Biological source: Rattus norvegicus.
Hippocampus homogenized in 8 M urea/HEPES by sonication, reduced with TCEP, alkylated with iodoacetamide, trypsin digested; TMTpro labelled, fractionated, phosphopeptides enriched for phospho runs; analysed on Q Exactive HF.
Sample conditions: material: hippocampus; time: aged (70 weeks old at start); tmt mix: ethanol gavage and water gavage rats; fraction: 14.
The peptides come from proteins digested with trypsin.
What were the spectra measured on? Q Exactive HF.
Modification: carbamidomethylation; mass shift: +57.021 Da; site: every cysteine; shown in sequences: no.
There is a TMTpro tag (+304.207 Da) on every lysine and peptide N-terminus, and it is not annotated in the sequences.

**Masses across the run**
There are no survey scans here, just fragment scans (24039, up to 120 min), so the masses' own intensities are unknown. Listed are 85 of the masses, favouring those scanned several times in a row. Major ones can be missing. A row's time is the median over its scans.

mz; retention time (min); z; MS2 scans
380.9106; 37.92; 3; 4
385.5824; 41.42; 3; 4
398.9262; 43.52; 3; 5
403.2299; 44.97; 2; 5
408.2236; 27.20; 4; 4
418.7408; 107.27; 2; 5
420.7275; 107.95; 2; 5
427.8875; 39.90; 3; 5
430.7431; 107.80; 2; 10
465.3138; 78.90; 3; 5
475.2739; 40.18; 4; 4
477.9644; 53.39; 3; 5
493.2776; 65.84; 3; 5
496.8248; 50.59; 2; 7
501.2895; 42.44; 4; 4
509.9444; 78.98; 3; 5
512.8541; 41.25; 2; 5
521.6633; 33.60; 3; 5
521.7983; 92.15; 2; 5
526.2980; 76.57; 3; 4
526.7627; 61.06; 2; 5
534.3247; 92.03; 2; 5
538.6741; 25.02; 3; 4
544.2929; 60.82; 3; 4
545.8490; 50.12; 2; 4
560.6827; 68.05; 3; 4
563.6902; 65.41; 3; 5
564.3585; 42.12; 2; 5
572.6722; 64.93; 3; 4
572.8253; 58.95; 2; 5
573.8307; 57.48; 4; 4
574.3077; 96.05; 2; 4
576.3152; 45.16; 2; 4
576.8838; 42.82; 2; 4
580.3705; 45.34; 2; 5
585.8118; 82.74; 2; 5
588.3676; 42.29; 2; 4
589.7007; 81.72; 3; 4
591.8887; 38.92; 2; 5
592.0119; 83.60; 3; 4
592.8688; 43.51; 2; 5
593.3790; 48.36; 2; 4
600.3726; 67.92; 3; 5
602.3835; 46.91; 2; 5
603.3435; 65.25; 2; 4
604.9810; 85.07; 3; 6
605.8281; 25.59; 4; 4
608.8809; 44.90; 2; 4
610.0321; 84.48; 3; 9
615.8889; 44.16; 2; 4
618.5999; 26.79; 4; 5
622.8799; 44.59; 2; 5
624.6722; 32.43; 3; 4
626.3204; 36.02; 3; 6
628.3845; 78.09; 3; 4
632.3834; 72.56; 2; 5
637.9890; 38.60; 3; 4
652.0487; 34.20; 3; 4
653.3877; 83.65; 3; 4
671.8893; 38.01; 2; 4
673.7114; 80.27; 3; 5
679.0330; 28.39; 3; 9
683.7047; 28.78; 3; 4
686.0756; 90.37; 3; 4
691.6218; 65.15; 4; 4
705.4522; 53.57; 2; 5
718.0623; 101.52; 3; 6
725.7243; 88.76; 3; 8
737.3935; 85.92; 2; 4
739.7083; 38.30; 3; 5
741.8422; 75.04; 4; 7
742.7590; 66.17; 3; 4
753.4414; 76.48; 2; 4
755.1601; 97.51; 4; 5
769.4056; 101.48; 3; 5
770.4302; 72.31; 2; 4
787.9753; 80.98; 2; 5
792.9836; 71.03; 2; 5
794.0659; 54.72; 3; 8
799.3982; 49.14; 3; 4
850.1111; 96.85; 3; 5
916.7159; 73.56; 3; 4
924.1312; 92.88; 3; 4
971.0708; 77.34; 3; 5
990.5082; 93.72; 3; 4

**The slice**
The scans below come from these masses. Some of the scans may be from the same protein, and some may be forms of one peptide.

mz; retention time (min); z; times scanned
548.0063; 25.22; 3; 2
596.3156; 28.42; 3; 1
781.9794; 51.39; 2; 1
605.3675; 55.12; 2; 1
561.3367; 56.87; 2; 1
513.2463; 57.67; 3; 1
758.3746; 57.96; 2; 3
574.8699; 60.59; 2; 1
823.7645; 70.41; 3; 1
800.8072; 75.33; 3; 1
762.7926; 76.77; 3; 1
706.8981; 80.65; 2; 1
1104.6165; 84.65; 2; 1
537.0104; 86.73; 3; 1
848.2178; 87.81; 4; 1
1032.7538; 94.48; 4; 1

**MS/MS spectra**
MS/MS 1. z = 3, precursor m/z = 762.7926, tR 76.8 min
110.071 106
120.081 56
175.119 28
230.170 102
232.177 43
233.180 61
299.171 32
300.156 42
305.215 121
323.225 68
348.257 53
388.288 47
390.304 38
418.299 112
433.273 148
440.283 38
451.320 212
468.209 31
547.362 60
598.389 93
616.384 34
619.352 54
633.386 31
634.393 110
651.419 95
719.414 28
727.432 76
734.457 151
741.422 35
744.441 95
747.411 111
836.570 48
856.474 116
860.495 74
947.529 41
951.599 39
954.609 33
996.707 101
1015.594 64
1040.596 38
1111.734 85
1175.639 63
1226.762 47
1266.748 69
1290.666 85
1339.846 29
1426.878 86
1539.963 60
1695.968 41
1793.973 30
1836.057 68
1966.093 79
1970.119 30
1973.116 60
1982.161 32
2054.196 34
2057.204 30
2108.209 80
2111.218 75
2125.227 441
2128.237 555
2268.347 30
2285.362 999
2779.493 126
Interpreted peaks:
305.215	tag ion
433.273	b1
451.320	y1
547.362	y4-H2O^2
619.352	b2
719.414	a3
747.411	b3
860.495	b4
947.529	b5
996.707	y3
1111.734	y4
1175.639	b7
1226.762	y5
1290.666	b8
1339.846	y6
1426.878	y7
1539.963	y8
1836.057	b10
Likeliest peptide: QWQLSLDDLKK (0.99)

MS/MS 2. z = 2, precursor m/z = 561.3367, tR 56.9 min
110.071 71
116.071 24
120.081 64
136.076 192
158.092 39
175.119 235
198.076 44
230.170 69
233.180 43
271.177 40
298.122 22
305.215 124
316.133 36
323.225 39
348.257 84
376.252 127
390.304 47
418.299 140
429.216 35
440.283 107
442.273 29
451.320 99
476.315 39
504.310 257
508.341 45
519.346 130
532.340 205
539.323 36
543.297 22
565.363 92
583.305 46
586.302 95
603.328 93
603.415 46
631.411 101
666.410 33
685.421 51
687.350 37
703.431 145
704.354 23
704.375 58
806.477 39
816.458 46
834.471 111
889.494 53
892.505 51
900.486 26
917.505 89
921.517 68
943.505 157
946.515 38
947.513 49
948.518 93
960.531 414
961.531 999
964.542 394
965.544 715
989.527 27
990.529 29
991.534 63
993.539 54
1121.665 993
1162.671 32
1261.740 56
Interpreted peaks:
158.092	y1-NH3
175.119	y1
271.177	y2-NH3
305.215	tag ion
390.304	a1
418.299	b1
519.346	b2
586.302	y5-NH3
603.328	y5
685.421	b4-H2O
687.350	y6-NH3
703.431	b4
704.375	y6
806.477	a5
816.458	b5-H2O
834.471	b5
1121.665	precursor
Likeliest peptide: LTPSMLR (0.98)

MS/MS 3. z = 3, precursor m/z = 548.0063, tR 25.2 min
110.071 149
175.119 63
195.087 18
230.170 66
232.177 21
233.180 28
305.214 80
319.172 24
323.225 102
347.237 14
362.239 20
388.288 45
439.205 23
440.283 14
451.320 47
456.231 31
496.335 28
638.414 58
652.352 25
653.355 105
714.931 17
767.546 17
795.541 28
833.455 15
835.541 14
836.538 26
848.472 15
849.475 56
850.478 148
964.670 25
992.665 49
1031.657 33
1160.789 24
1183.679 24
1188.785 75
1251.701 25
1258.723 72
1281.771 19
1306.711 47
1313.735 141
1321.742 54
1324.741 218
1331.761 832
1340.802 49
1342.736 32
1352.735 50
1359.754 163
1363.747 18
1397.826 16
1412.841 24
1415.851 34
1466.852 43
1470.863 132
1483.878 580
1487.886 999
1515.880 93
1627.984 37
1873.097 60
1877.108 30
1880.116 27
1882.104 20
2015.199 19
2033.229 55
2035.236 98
Interpreted peaks:
110.071	imm H
175.119	y1
305.214	tag ion
319.172	y3
362.239	b1
439.205	y4-NH3
456.231	y4
652.352	y6
848.472	y8
Likeliest peptide: GKPVPVHGSR (0.90)

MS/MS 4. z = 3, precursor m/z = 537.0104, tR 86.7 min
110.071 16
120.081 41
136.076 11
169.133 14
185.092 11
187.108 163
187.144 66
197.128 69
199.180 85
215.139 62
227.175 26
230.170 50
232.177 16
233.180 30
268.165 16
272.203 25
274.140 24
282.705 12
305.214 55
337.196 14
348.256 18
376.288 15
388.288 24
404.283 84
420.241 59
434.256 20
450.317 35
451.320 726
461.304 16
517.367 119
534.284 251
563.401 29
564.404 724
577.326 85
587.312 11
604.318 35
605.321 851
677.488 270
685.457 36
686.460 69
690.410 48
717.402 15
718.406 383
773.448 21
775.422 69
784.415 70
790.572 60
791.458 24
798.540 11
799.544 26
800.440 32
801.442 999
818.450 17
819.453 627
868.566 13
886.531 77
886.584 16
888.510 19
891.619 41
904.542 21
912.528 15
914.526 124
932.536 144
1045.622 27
Interpreted peaks:
187.144	int LT-CO
197.128	int LT-H2O
199.180	int LL-CO
215.139	int LT
227.175	int LL
282.705	y2^2
305.214	tag ion
420.241	b1
451.320	y1
534.284	b2
564.404	y2
577.326	a3
587.312	b3-H2O
605.321	b3
677.488	y3
690.410	a4
718.406	b4
790.572	y4
791.458	a5
801.442	b5-H2O
819.453	b5
891.619	y5
904.542	a6
914.526	b6-H2O
932.536	b6
1045.622	b7
Likeliest peptide: DNALTLLIK (0.99)

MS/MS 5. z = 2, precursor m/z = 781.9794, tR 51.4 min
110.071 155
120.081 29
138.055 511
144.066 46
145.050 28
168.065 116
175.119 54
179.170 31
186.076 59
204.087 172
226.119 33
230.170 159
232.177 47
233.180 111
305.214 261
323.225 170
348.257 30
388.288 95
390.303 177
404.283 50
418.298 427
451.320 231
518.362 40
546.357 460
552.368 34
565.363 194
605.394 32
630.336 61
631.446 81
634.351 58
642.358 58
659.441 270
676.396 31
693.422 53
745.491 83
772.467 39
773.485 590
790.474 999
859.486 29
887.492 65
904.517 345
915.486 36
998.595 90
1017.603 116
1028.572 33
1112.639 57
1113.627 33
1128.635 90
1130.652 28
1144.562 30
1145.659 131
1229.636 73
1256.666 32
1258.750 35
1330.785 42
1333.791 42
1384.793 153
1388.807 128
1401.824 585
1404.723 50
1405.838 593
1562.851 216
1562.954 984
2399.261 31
Interpreted peaks:
226.119	int PQ
305.214	tag ion
390.303	a1
418.298	b1
451.320	y1
518.362	a2
546.357	b2
565.363	y2
631.446	a3
659.441	b3
676.396	y3-NH3
693.422	y3
745.491	a4
772.467	y4-H2O
773.485	b4
790.474	y4
887.492	y5-NH3
904.517	y5
998.595	b6
1017.603	y6
1112.639	b7
1128.635	y7-NH3
1145.659	y7
1562.954	precursor
Likeliest peptide: IQINPQNK (0.99)

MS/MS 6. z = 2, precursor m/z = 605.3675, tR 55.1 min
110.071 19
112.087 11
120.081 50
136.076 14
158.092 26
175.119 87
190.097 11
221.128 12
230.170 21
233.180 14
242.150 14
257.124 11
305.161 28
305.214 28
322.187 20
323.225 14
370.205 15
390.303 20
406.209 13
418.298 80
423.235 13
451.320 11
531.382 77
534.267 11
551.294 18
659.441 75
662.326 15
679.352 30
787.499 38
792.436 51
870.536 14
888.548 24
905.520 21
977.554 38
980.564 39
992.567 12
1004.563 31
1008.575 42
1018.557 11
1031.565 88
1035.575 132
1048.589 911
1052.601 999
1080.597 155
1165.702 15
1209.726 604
Interpreted peaks:
112.087	imm R-NH3
120.081	imm F
158.092	y1-NH3
175.119	y1
305.161	y2-NH3
305.214	tag ion
322.187	y2
390.303	a1
406.209	y3-NH3
418.298	b1
423.235	y3
531.382	b2
534.267	y4-NH3
551.294	y4
659.441	b3
662.326	y5-NH3
679.352	y5
787.499	b4
792.436	y6
870.536	b5-H2O
888.548	b5
1209.726	precursor
Likeliest peptide: LIQQTFR (0.99)

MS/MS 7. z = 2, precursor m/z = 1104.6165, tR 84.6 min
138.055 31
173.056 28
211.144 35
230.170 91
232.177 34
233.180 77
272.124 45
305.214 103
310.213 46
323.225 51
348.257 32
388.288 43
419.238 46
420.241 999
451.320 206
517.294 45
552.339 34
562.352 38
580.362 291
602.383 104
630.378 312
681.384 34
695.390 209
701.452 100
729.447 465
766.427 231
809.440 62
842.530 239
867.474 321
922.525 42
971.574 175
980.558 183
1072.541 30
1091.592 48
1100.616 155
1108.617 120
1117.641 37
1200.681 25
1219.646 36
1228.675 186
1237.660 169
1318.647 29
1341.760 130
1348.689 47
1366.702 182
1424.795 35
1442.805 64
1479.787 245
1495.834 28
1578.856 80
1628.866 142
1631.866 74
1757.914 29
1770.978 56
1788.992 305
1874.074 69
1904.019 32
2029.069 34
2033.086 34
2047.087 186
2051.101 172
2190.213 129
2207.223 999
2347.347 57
Interpreted peaks:
211.144	int PL
305.214	tag ion
310.213	int PLV
420.241	b1
451.320	y1
517.294	b2
552.339	int PLVLE
562.352	y2-H2O
580.362	y2
602.383	a3
630.378	b3
681.384	int PLVLEE
695.390	y3
701.452	a4
729.447	b4
766.427	y4
842.530	b5
867.474	y5
971.574	b6
980.558	y6
1091.592	y7-NH3
1100.616	b7
1108.617	y7
1200.681	a8
1219.646	y8-H2O
1228.675	b8
1237.660	y8
1341.760	b9
1348.689	y9-H2O
1366.702	y9
1424.795	b10-H2O
1442.805	b10
1479.787	y10
1495.834	b11-H2O
1578.856	y11
1628.866	b12
1757.914	b13
1770.978	y13-H2O
1788.992	y13
Likeliest peptide: DPLVLEEQLTADEK (0.99)

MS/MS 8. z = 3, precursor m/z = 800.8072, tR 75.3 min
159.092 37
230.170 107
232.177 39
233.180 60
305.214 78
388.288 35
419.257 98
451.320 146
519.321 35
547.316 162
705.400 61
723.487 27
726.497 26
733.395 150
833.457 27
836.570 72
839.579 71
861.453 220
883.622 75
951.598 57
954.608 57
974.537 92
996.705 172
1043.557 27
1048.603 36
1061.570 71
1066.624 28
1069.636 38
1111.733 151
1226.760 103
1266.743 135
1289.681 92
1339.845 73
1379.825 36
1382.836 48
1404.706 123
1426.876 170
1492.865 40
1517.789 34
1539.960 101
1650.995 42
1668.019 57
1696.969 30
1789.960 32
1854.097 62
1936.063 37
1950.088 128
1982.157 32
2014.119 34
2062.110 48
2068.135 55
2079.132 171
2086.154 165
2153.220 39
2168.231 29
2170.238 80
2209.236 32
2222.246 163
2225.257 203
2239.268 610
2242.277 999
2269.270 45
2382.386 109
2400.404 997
Against scan 1, the neutral mass is about 114.04 Da heavier. Shared peaks include scan 1's y1, y3, y4, y5, y6, y7 and y8. Moved by the same mass: scan 1's b1 to 547.316 (b2 here), b2 to 733.395 (b3 here), b3 to 861.453 (b4 here), b4 to 974.537 (b5 here), b5 to 1061.570 (b6 here).
Interpreted peaks:
159.092	imm W
305.214	tag ion
419.257	b1
451.320	y1
519.321	a2
547.316	b2
705.400	a3
733.395	b3
833.457	a4
861.453	b4
883.622	y2
974.537	b5
996.705	y3
1043.557	b6-H2O
1061.570	b6
1111.733	y4
1226.760	y5
1289.681	b8
1339.845	y6
1404.706	b9
1426.876	y7
1517.789	b10
1539.960	y8
1650.995	y9-NH3
1668.019	y9
1854.097	y10
1950.088	b11
1982.157	y11
2400.404	precursor
Likeliest peptide: NQWQLSLDDLKK (0.99)

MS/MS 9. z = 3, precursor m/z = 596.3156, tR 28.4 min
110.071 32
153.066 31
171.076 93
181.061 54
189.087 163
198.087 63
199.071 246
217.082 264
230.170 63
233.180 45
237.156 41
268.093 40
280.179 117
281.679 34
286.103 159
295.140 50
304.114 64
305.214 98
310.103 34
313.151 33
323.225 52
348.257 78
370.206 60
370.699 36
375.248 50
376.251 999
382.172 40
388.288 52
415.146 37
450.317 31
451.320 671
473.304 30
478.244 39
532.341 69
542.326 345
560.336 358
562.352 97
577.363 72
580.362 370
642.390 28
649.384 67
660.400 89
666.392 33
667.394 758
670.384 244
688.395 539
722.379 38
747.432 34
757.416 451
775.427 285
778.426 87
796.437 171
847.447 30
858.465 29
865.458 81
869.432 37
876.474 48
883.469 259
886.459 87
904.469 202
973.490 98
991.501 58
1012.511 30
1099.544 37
Interpreted peaks:
189.087	int SE-CO
199.071	int SE-H2O
217.082	int SE
281.679	y2-H2O^2
286.103	int SES-H2O
295.140	int PSQ-H2O
304.114	int SES
305.214	tag ion
313.151	int PSQ
348.257	a1
376.251	b1
451.320	y1
473.304	b2
532.341	a3
542.326	b3-H2O
560.336	b3
562.352	y2-H2O
580.362	y2
649.384	y3-H2O
660.400	a4
667.394	y3
670.384	b4-H2O
688.395	b4
747.432	a5
757.416	b5-H2O
775.427	b5
778.426	y4-H2O
796.437	y4
865.458	y5-H2O
876.474	a6
883.469	y5
886.459	b6-H2O
904.469	b6
973.490	b7-H2O
991.501	b7
1012.511	y6
1099.544	y7
Likeliest peptide: APSQSESESEK (0.99)

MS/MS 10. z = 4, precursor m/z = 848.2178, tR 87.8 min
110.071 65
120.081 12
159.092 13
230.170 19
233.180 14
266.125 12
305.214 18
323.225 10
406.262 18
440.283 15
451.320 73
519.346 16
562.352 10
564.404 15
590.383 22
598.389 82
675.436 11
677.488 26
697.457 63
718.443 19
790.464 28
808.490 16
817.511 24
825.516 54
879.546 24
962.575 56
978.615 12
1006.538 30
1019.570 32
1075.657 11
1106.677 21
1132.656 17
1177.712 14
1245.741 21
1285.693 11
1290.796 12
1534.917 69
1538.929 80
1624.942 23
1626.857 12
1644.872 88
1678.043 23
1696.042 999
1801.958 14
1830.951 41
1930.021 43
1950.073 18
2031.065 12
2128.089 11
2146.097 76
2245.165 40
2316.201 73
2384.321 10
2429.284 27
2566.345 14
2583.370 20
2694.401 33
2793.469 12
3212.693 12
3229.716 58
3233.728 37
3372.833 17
Interpreted peaks: nothing assigned
Likeliest peptide: no confident match

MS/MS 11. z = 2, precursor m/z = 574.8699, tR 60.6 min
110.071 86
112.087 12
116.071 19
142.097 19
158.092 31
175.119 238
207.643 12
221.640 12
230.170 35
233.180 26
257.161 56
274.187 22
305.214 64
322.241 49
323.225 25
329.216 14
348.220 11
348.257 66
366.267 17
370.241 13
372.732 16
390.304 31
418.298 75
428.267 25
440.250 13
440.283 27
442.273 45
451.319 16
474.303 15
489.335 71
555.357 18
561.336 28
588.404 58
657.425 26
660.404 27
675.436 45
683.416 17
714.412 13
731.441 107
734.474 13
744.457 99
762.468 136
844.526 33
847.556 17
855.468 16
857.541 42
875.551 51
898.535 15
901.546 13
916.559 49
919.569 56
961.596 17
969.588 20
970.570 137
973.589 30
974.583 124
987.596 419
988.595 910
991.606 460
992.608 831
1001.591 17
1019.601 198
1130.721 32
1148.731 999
Interpreted peaks:
112.087	imm R-NH3
158.092	y1-NH3
175.119	y1
257.161	y2-NH3
274.187	y2
305.214	tag ion
370.241	y3-NH3
390.304	a1
418.298	b1
474.303	y4
489.335	b2
561.336	y5
588.404	b3
657.425	b4-H2O
660.404	y6
675.436	b4
714.412	y7-NH3
731.441	y7
734.474	a5
744.457	b5-H2O
762.468	b5
847.556	a6
857.541	b6-H2O
875.551	b6
1148.731	precursor
Likeliest peptide: LAVSSIVR (0.99)

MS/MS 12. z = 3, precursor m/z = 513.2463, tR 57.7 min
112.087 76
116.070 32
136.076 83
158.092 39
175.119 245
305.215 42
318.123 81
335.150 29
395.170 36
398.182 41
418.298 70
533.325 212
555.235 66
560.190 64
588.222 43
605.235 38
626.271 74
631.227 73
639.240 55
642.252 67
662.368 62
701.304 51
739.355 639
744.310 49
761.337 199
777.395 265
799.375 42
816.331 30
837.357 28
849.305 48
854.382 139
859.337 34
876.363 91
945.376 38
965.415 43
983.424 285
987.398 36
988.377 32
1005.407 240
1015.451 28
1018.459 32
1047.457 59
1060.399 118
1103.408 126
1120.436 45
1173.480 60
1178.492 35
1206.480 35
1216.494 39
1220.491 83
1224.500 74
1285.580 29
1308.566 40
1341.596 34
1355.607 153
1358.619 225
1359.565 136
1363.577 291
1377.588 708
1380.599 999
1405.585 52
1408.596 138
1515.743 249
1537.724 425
Interpreted peaks:
112.087	imm R-NH3
136.076	imm Y
158.092	y1-NH3
175.119	y1
305.215	tag ion
318.123	y2-NH3
335.150	y2
418.298	b1
533.325	b2
555.235	y4
626.271	y5
662.368	b3
739.355	y6
799.375	b4
859.337	y7-NH3
876.363	y7
987.398	y8-H2O
988.377	y8-NH3
1005.407	y8
1103.408	y9-NH3
1120.436	y9
1537.724	precursor
Likeliest peptide: LDEDLAGYCR with a sodium ion in place of a proton (+21.982 Da) (unlocalised) (0.90)

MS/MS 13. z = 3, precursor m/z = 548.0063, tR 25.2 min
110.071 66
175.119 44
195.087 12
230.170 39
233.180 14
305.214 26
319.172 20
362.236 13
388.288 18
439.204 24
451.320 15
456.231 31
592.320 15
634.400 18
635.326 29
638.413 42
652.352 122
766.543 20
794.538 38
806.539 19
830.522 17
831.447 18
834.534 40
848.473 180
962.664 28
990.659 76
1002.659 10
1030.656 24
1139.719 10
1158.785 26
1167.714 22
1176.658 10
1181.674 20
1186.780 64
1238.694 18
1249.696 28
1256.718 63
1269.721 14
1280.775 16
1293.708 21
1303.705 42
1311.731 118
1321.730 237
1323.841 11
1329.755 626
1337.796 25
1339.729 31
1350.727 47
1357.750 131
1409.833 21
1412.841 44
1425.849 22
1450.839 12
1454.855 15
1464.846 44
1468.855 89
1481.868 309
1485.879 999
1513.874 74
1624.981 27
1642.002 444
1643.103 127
Same precursor as scan 3 and at about the same time. Recurring here: that scan's b1, y1, y3, y4, y6 and y8.
Interpreted peaks:
110.071	imm H
175.119	y1
305.214	tag ion
319.172	y3
362.236	b1
439.204	y4-NH3
456.231	y4
635.326	y6-NH3
652.352	y6
766.543	a2
794.538	b2
831.447	y8-NH3
848.473	y8
962.664	a4
990.659	b4
1158.785	a6
1186.780	b6
1280.775	y9
1323.841	b7
1642.002	precursor
Likeliest peptide: GKPVPVHGSR (0.99)

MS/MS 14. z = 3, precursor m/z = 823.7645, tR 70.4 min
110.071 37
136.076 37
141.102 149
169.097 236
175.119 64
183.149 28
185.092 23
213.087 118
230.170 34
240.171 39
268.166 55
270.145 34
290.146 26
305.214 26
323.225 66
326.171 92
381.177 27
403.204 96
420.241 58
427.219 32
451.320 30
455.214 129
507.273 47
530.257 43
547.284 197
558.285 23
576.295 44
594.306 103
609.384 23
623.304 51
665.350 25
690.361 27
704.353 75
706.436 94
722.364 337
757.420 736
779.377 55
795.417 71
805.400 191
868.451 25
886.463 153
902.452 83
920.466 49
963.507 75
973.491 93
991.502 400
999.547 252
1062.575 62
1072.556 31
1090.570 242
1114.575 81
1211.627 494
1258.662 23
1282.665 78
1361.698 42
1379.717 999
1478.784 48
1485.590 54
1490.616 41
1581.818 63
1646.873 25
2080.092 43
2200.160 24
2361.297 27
Interpreted peaks:
141.102	int PA-CO
169.097	int PA
175.119	y1
185.092	int PS
213.087	int PD
268.166	int PAV
270.145	int TPA
305.214	tag ion
326.171	int PDL
381.177	int PAPD
420.241	b1
455.214	int PDLE
507.273	b2
530.257	y5-NH3
547.284	y5
576.295	b3-H2O
594.306	b3
623.304	int PAPDLE
665.350	int PDLEPI
690.361	y13^2
704.353	b4-H2O
722.364	b4
757.420	y7
805.400	b5-H2O
868.451	y8-H2O
886.463	y8
902.452	b6-H2O
920.466	b6
963.507	a7
973.491	b7-H2O
991.502	b7
999.547	y9
1062.575	a8
1072.556	b8-H2O
1090.570	b8
1114.575	y10
1211.627	y11
1258.662	b10
1282.665	y12
1361.698	y13-H2O
1379.717	y13
1478.784	y14
1646.873	y16
Likeliest peptide: DSSQTPAVPAPDLEPIPSTSR (0.99)

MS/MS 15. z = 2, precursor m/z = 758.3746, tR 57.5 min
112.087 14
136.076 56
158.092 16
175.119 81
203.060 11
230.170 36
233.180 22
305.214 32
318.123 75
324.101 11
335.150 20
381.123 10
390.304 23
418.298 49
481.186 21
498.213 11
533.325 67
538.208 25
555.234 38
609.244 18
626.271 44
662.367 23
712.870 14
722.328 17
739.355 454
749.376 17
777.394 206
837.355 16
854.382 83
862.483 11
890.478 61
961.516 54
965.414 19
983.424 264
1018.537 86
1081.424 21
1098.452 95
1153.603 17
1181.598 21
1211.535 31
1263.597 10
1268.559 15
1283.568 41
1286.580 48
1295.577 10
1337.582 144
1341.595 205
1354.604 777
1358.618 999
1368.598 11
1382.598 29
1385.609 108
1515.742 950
Relative to scan 12, the neutral mass is about 21.98 Da lighter. Shared peaks include that scan's b1, b2, b3, y1, y2, y4, y5 and y6. Moved by the same mass: scan 12's b4 to 777.394, y7 to 854.382, y8 to 983.424, y9 to 1098.452.
Interpreted peaks:
112.087	imm R-NH3
136.076	imm Y
158.092	y1-NH3
175.119	y1
305.214	tag ion
318.123	y2-NH3
335.150	y2
381.123	int GYC
390.304	a1
418.298	b1
481.186	y3-NH3
498.213	y3
533.325	b2
538.208	y4-NH3
555.234	y4
609.244	y5-NH3
626.271	y5
662.367	b3
722.328	y6-NH3
739.355	y6
749.376	precursor-H2O^2
777.394	b4
837.355	y7-NH3
854.382	y7
862.483	a5
890.478	b5
961.516	b6
965.414	y8-H2O
983.424	y8
1018.537	b7
1081.424	y9-NH3
1098.452	y9
1153.603	a8
1181.598	b8
1515.742	precursor
Likeliest peptide: LDEDLAGYCR (0.99)

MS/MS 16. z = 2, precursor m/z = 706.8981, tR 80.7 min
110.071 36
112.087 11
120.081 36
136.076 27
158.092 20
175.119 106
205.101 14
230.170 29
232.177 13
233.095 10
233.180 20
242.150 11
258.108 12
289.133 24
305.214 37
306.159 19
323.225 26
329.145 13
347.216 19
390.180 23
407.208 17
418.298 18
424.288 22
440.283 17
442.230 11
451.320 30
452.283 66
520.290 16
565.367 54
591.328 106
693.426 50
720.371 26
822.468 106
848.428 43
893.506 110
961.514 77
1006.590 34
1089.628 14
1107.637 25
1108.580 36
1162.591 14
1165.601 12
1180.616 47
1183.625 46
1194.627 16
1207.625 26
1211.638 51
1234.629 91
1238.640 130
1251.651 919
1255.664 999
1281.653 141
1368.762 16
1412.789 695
Interpreted peaks:
112.087	imm R-NH3
120.081	imm F
158.092	y1-NH3
175.119	y1
289.133	y2-NH3
305.214	tag ion
306.159	y2
329.145	int QEA
390.180	y3-NH3
407.208	y3
424.288	a1
442.230	int LQEA
452.283	b1
520.290	y4
565.367	b2
591.328	y5
693.426	b3
720.371	y6
822.468	b4
848.428	y7
893.506	b5
961.514	y8
1006.590	b6
1089.628	b7-H2O
1107.637	b7
1412.789	precursor
Likeliest peptide: FLQEALTMR (0.99)

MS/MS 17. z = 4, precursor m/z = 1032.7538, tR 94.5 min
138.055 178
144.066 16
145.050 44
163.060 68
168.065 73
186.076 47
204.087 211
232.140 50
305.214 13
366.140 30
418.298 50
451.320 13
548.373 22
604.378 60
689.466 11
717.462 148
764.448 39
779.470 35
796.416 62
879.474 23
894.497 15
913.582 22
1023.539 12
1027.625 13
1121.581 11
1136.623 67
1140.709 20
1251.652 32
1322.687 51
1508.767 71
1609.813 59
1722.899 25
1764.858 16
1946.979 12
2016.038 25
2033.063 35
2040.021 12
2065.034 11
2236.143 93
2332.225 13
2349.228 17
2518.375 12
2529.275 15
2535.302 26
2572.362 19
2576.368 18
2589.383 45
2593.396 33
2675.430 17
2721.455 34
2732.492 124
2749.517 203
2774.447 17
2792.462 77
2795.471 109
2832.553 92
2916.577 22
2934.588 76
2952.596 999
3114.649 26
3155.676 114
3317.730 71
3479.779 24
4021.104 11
Interpreted peaks:
138.055	oxonium HexNAc fragment
144.066	oxonium HexNAc fragment
168.065	oxonium HexNAc-2H2O
186.076	oxonium HexNAc-H2O
204.087	oxonium HexNAc
232.140	y2
305.214	tag ion
366.140	oxonium HexHexNAc
418.298	b1
604.378	b2
689.466	a3
717.462	b3
779.470	y4
894.497	y5
913.582	b5
1023.539	y6
1027.625	b6
1136.623	y7
1140.709	b7
1251.652	y8
1322.687	y9
1508.767	y10
1609.813	y11
1722.899	y12
2016.038	y15-NH3
2033.063	y15
2332.225	y17
2518.375	b16
2749.517	Y0
2952.596	Y1
3155.676	Y2
3317.730	Y3
3479.779	Y4
Likeliest peptide: LWLPVN(HexNAc2Hex6)LTWADLEDKDGR (0.90)

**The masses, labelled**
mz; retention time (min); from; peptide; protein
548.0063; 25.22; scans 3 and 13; GKPVPVHGSR; Cnp
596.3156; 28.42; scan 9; APSQSESESEK; Mpdz
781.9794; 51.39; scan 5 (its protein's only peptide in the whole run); IQINPQNK; Dad1 (rests on one peptide)
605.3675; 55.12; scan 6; LIQQTFR; Ptk2
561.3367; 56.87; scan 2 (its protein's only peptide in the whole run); LTPSMLR; Clvs2 (rests on one peptide)
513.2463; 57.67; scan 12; LDEDLAGYCR plus a sodium ion in place of a proton (+21.982 Da), site not determined; Cnp
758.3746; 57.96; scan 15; LDEDLAGYCR; Cnp
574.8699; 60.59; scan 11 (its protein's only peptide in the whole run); LAVSSIVR; Tamm41 (rests on one peptide)
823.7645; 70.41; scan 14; DSSQTPAVPAPDLEPIPSTSR; Mpdz
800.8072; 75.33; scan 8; NQWQLSLDDLKK; Cnp
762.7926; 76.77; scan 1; QWQLSLDDLKK; Cnp
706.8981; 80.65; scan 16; FLQEALTMR; Ptk2
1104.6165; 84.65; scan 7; DPLVLEEQLTADEK; Gcdh
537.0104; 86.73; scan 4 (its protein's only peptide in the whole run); DNALTLLIK; Unc45a (rests on one peptide)
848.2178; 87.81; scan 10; unknown; -
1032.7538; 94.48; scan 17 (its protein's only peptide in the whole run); LWLPVN(HexNAc2Hex6)LTWADLEDKDGR; Cers2 (rests on one peptide)

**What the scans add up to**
- Scans 1, 3, 8, 12, 13 and 15: 4 peptides of 2',3'-cyclic-nucleotide 3'-phosphodiesterase (Cnp, P13233). These scans cover residues 103-112, 164-175 and 400-409 of its 420 residues.
- Scans 6 and 16: 2 peptides of Focal adhesion kinase 1 (Ptk2, O35346). These scans cover residues 223-229 and 468-476 of its 1055 residues.
- Scans 9 and 14: 2 peptides of Multiple PDZ domain protein (Mpdz, O55164). These scans cover residues 1268-1278 and 1570-1590 of its 2054 residues.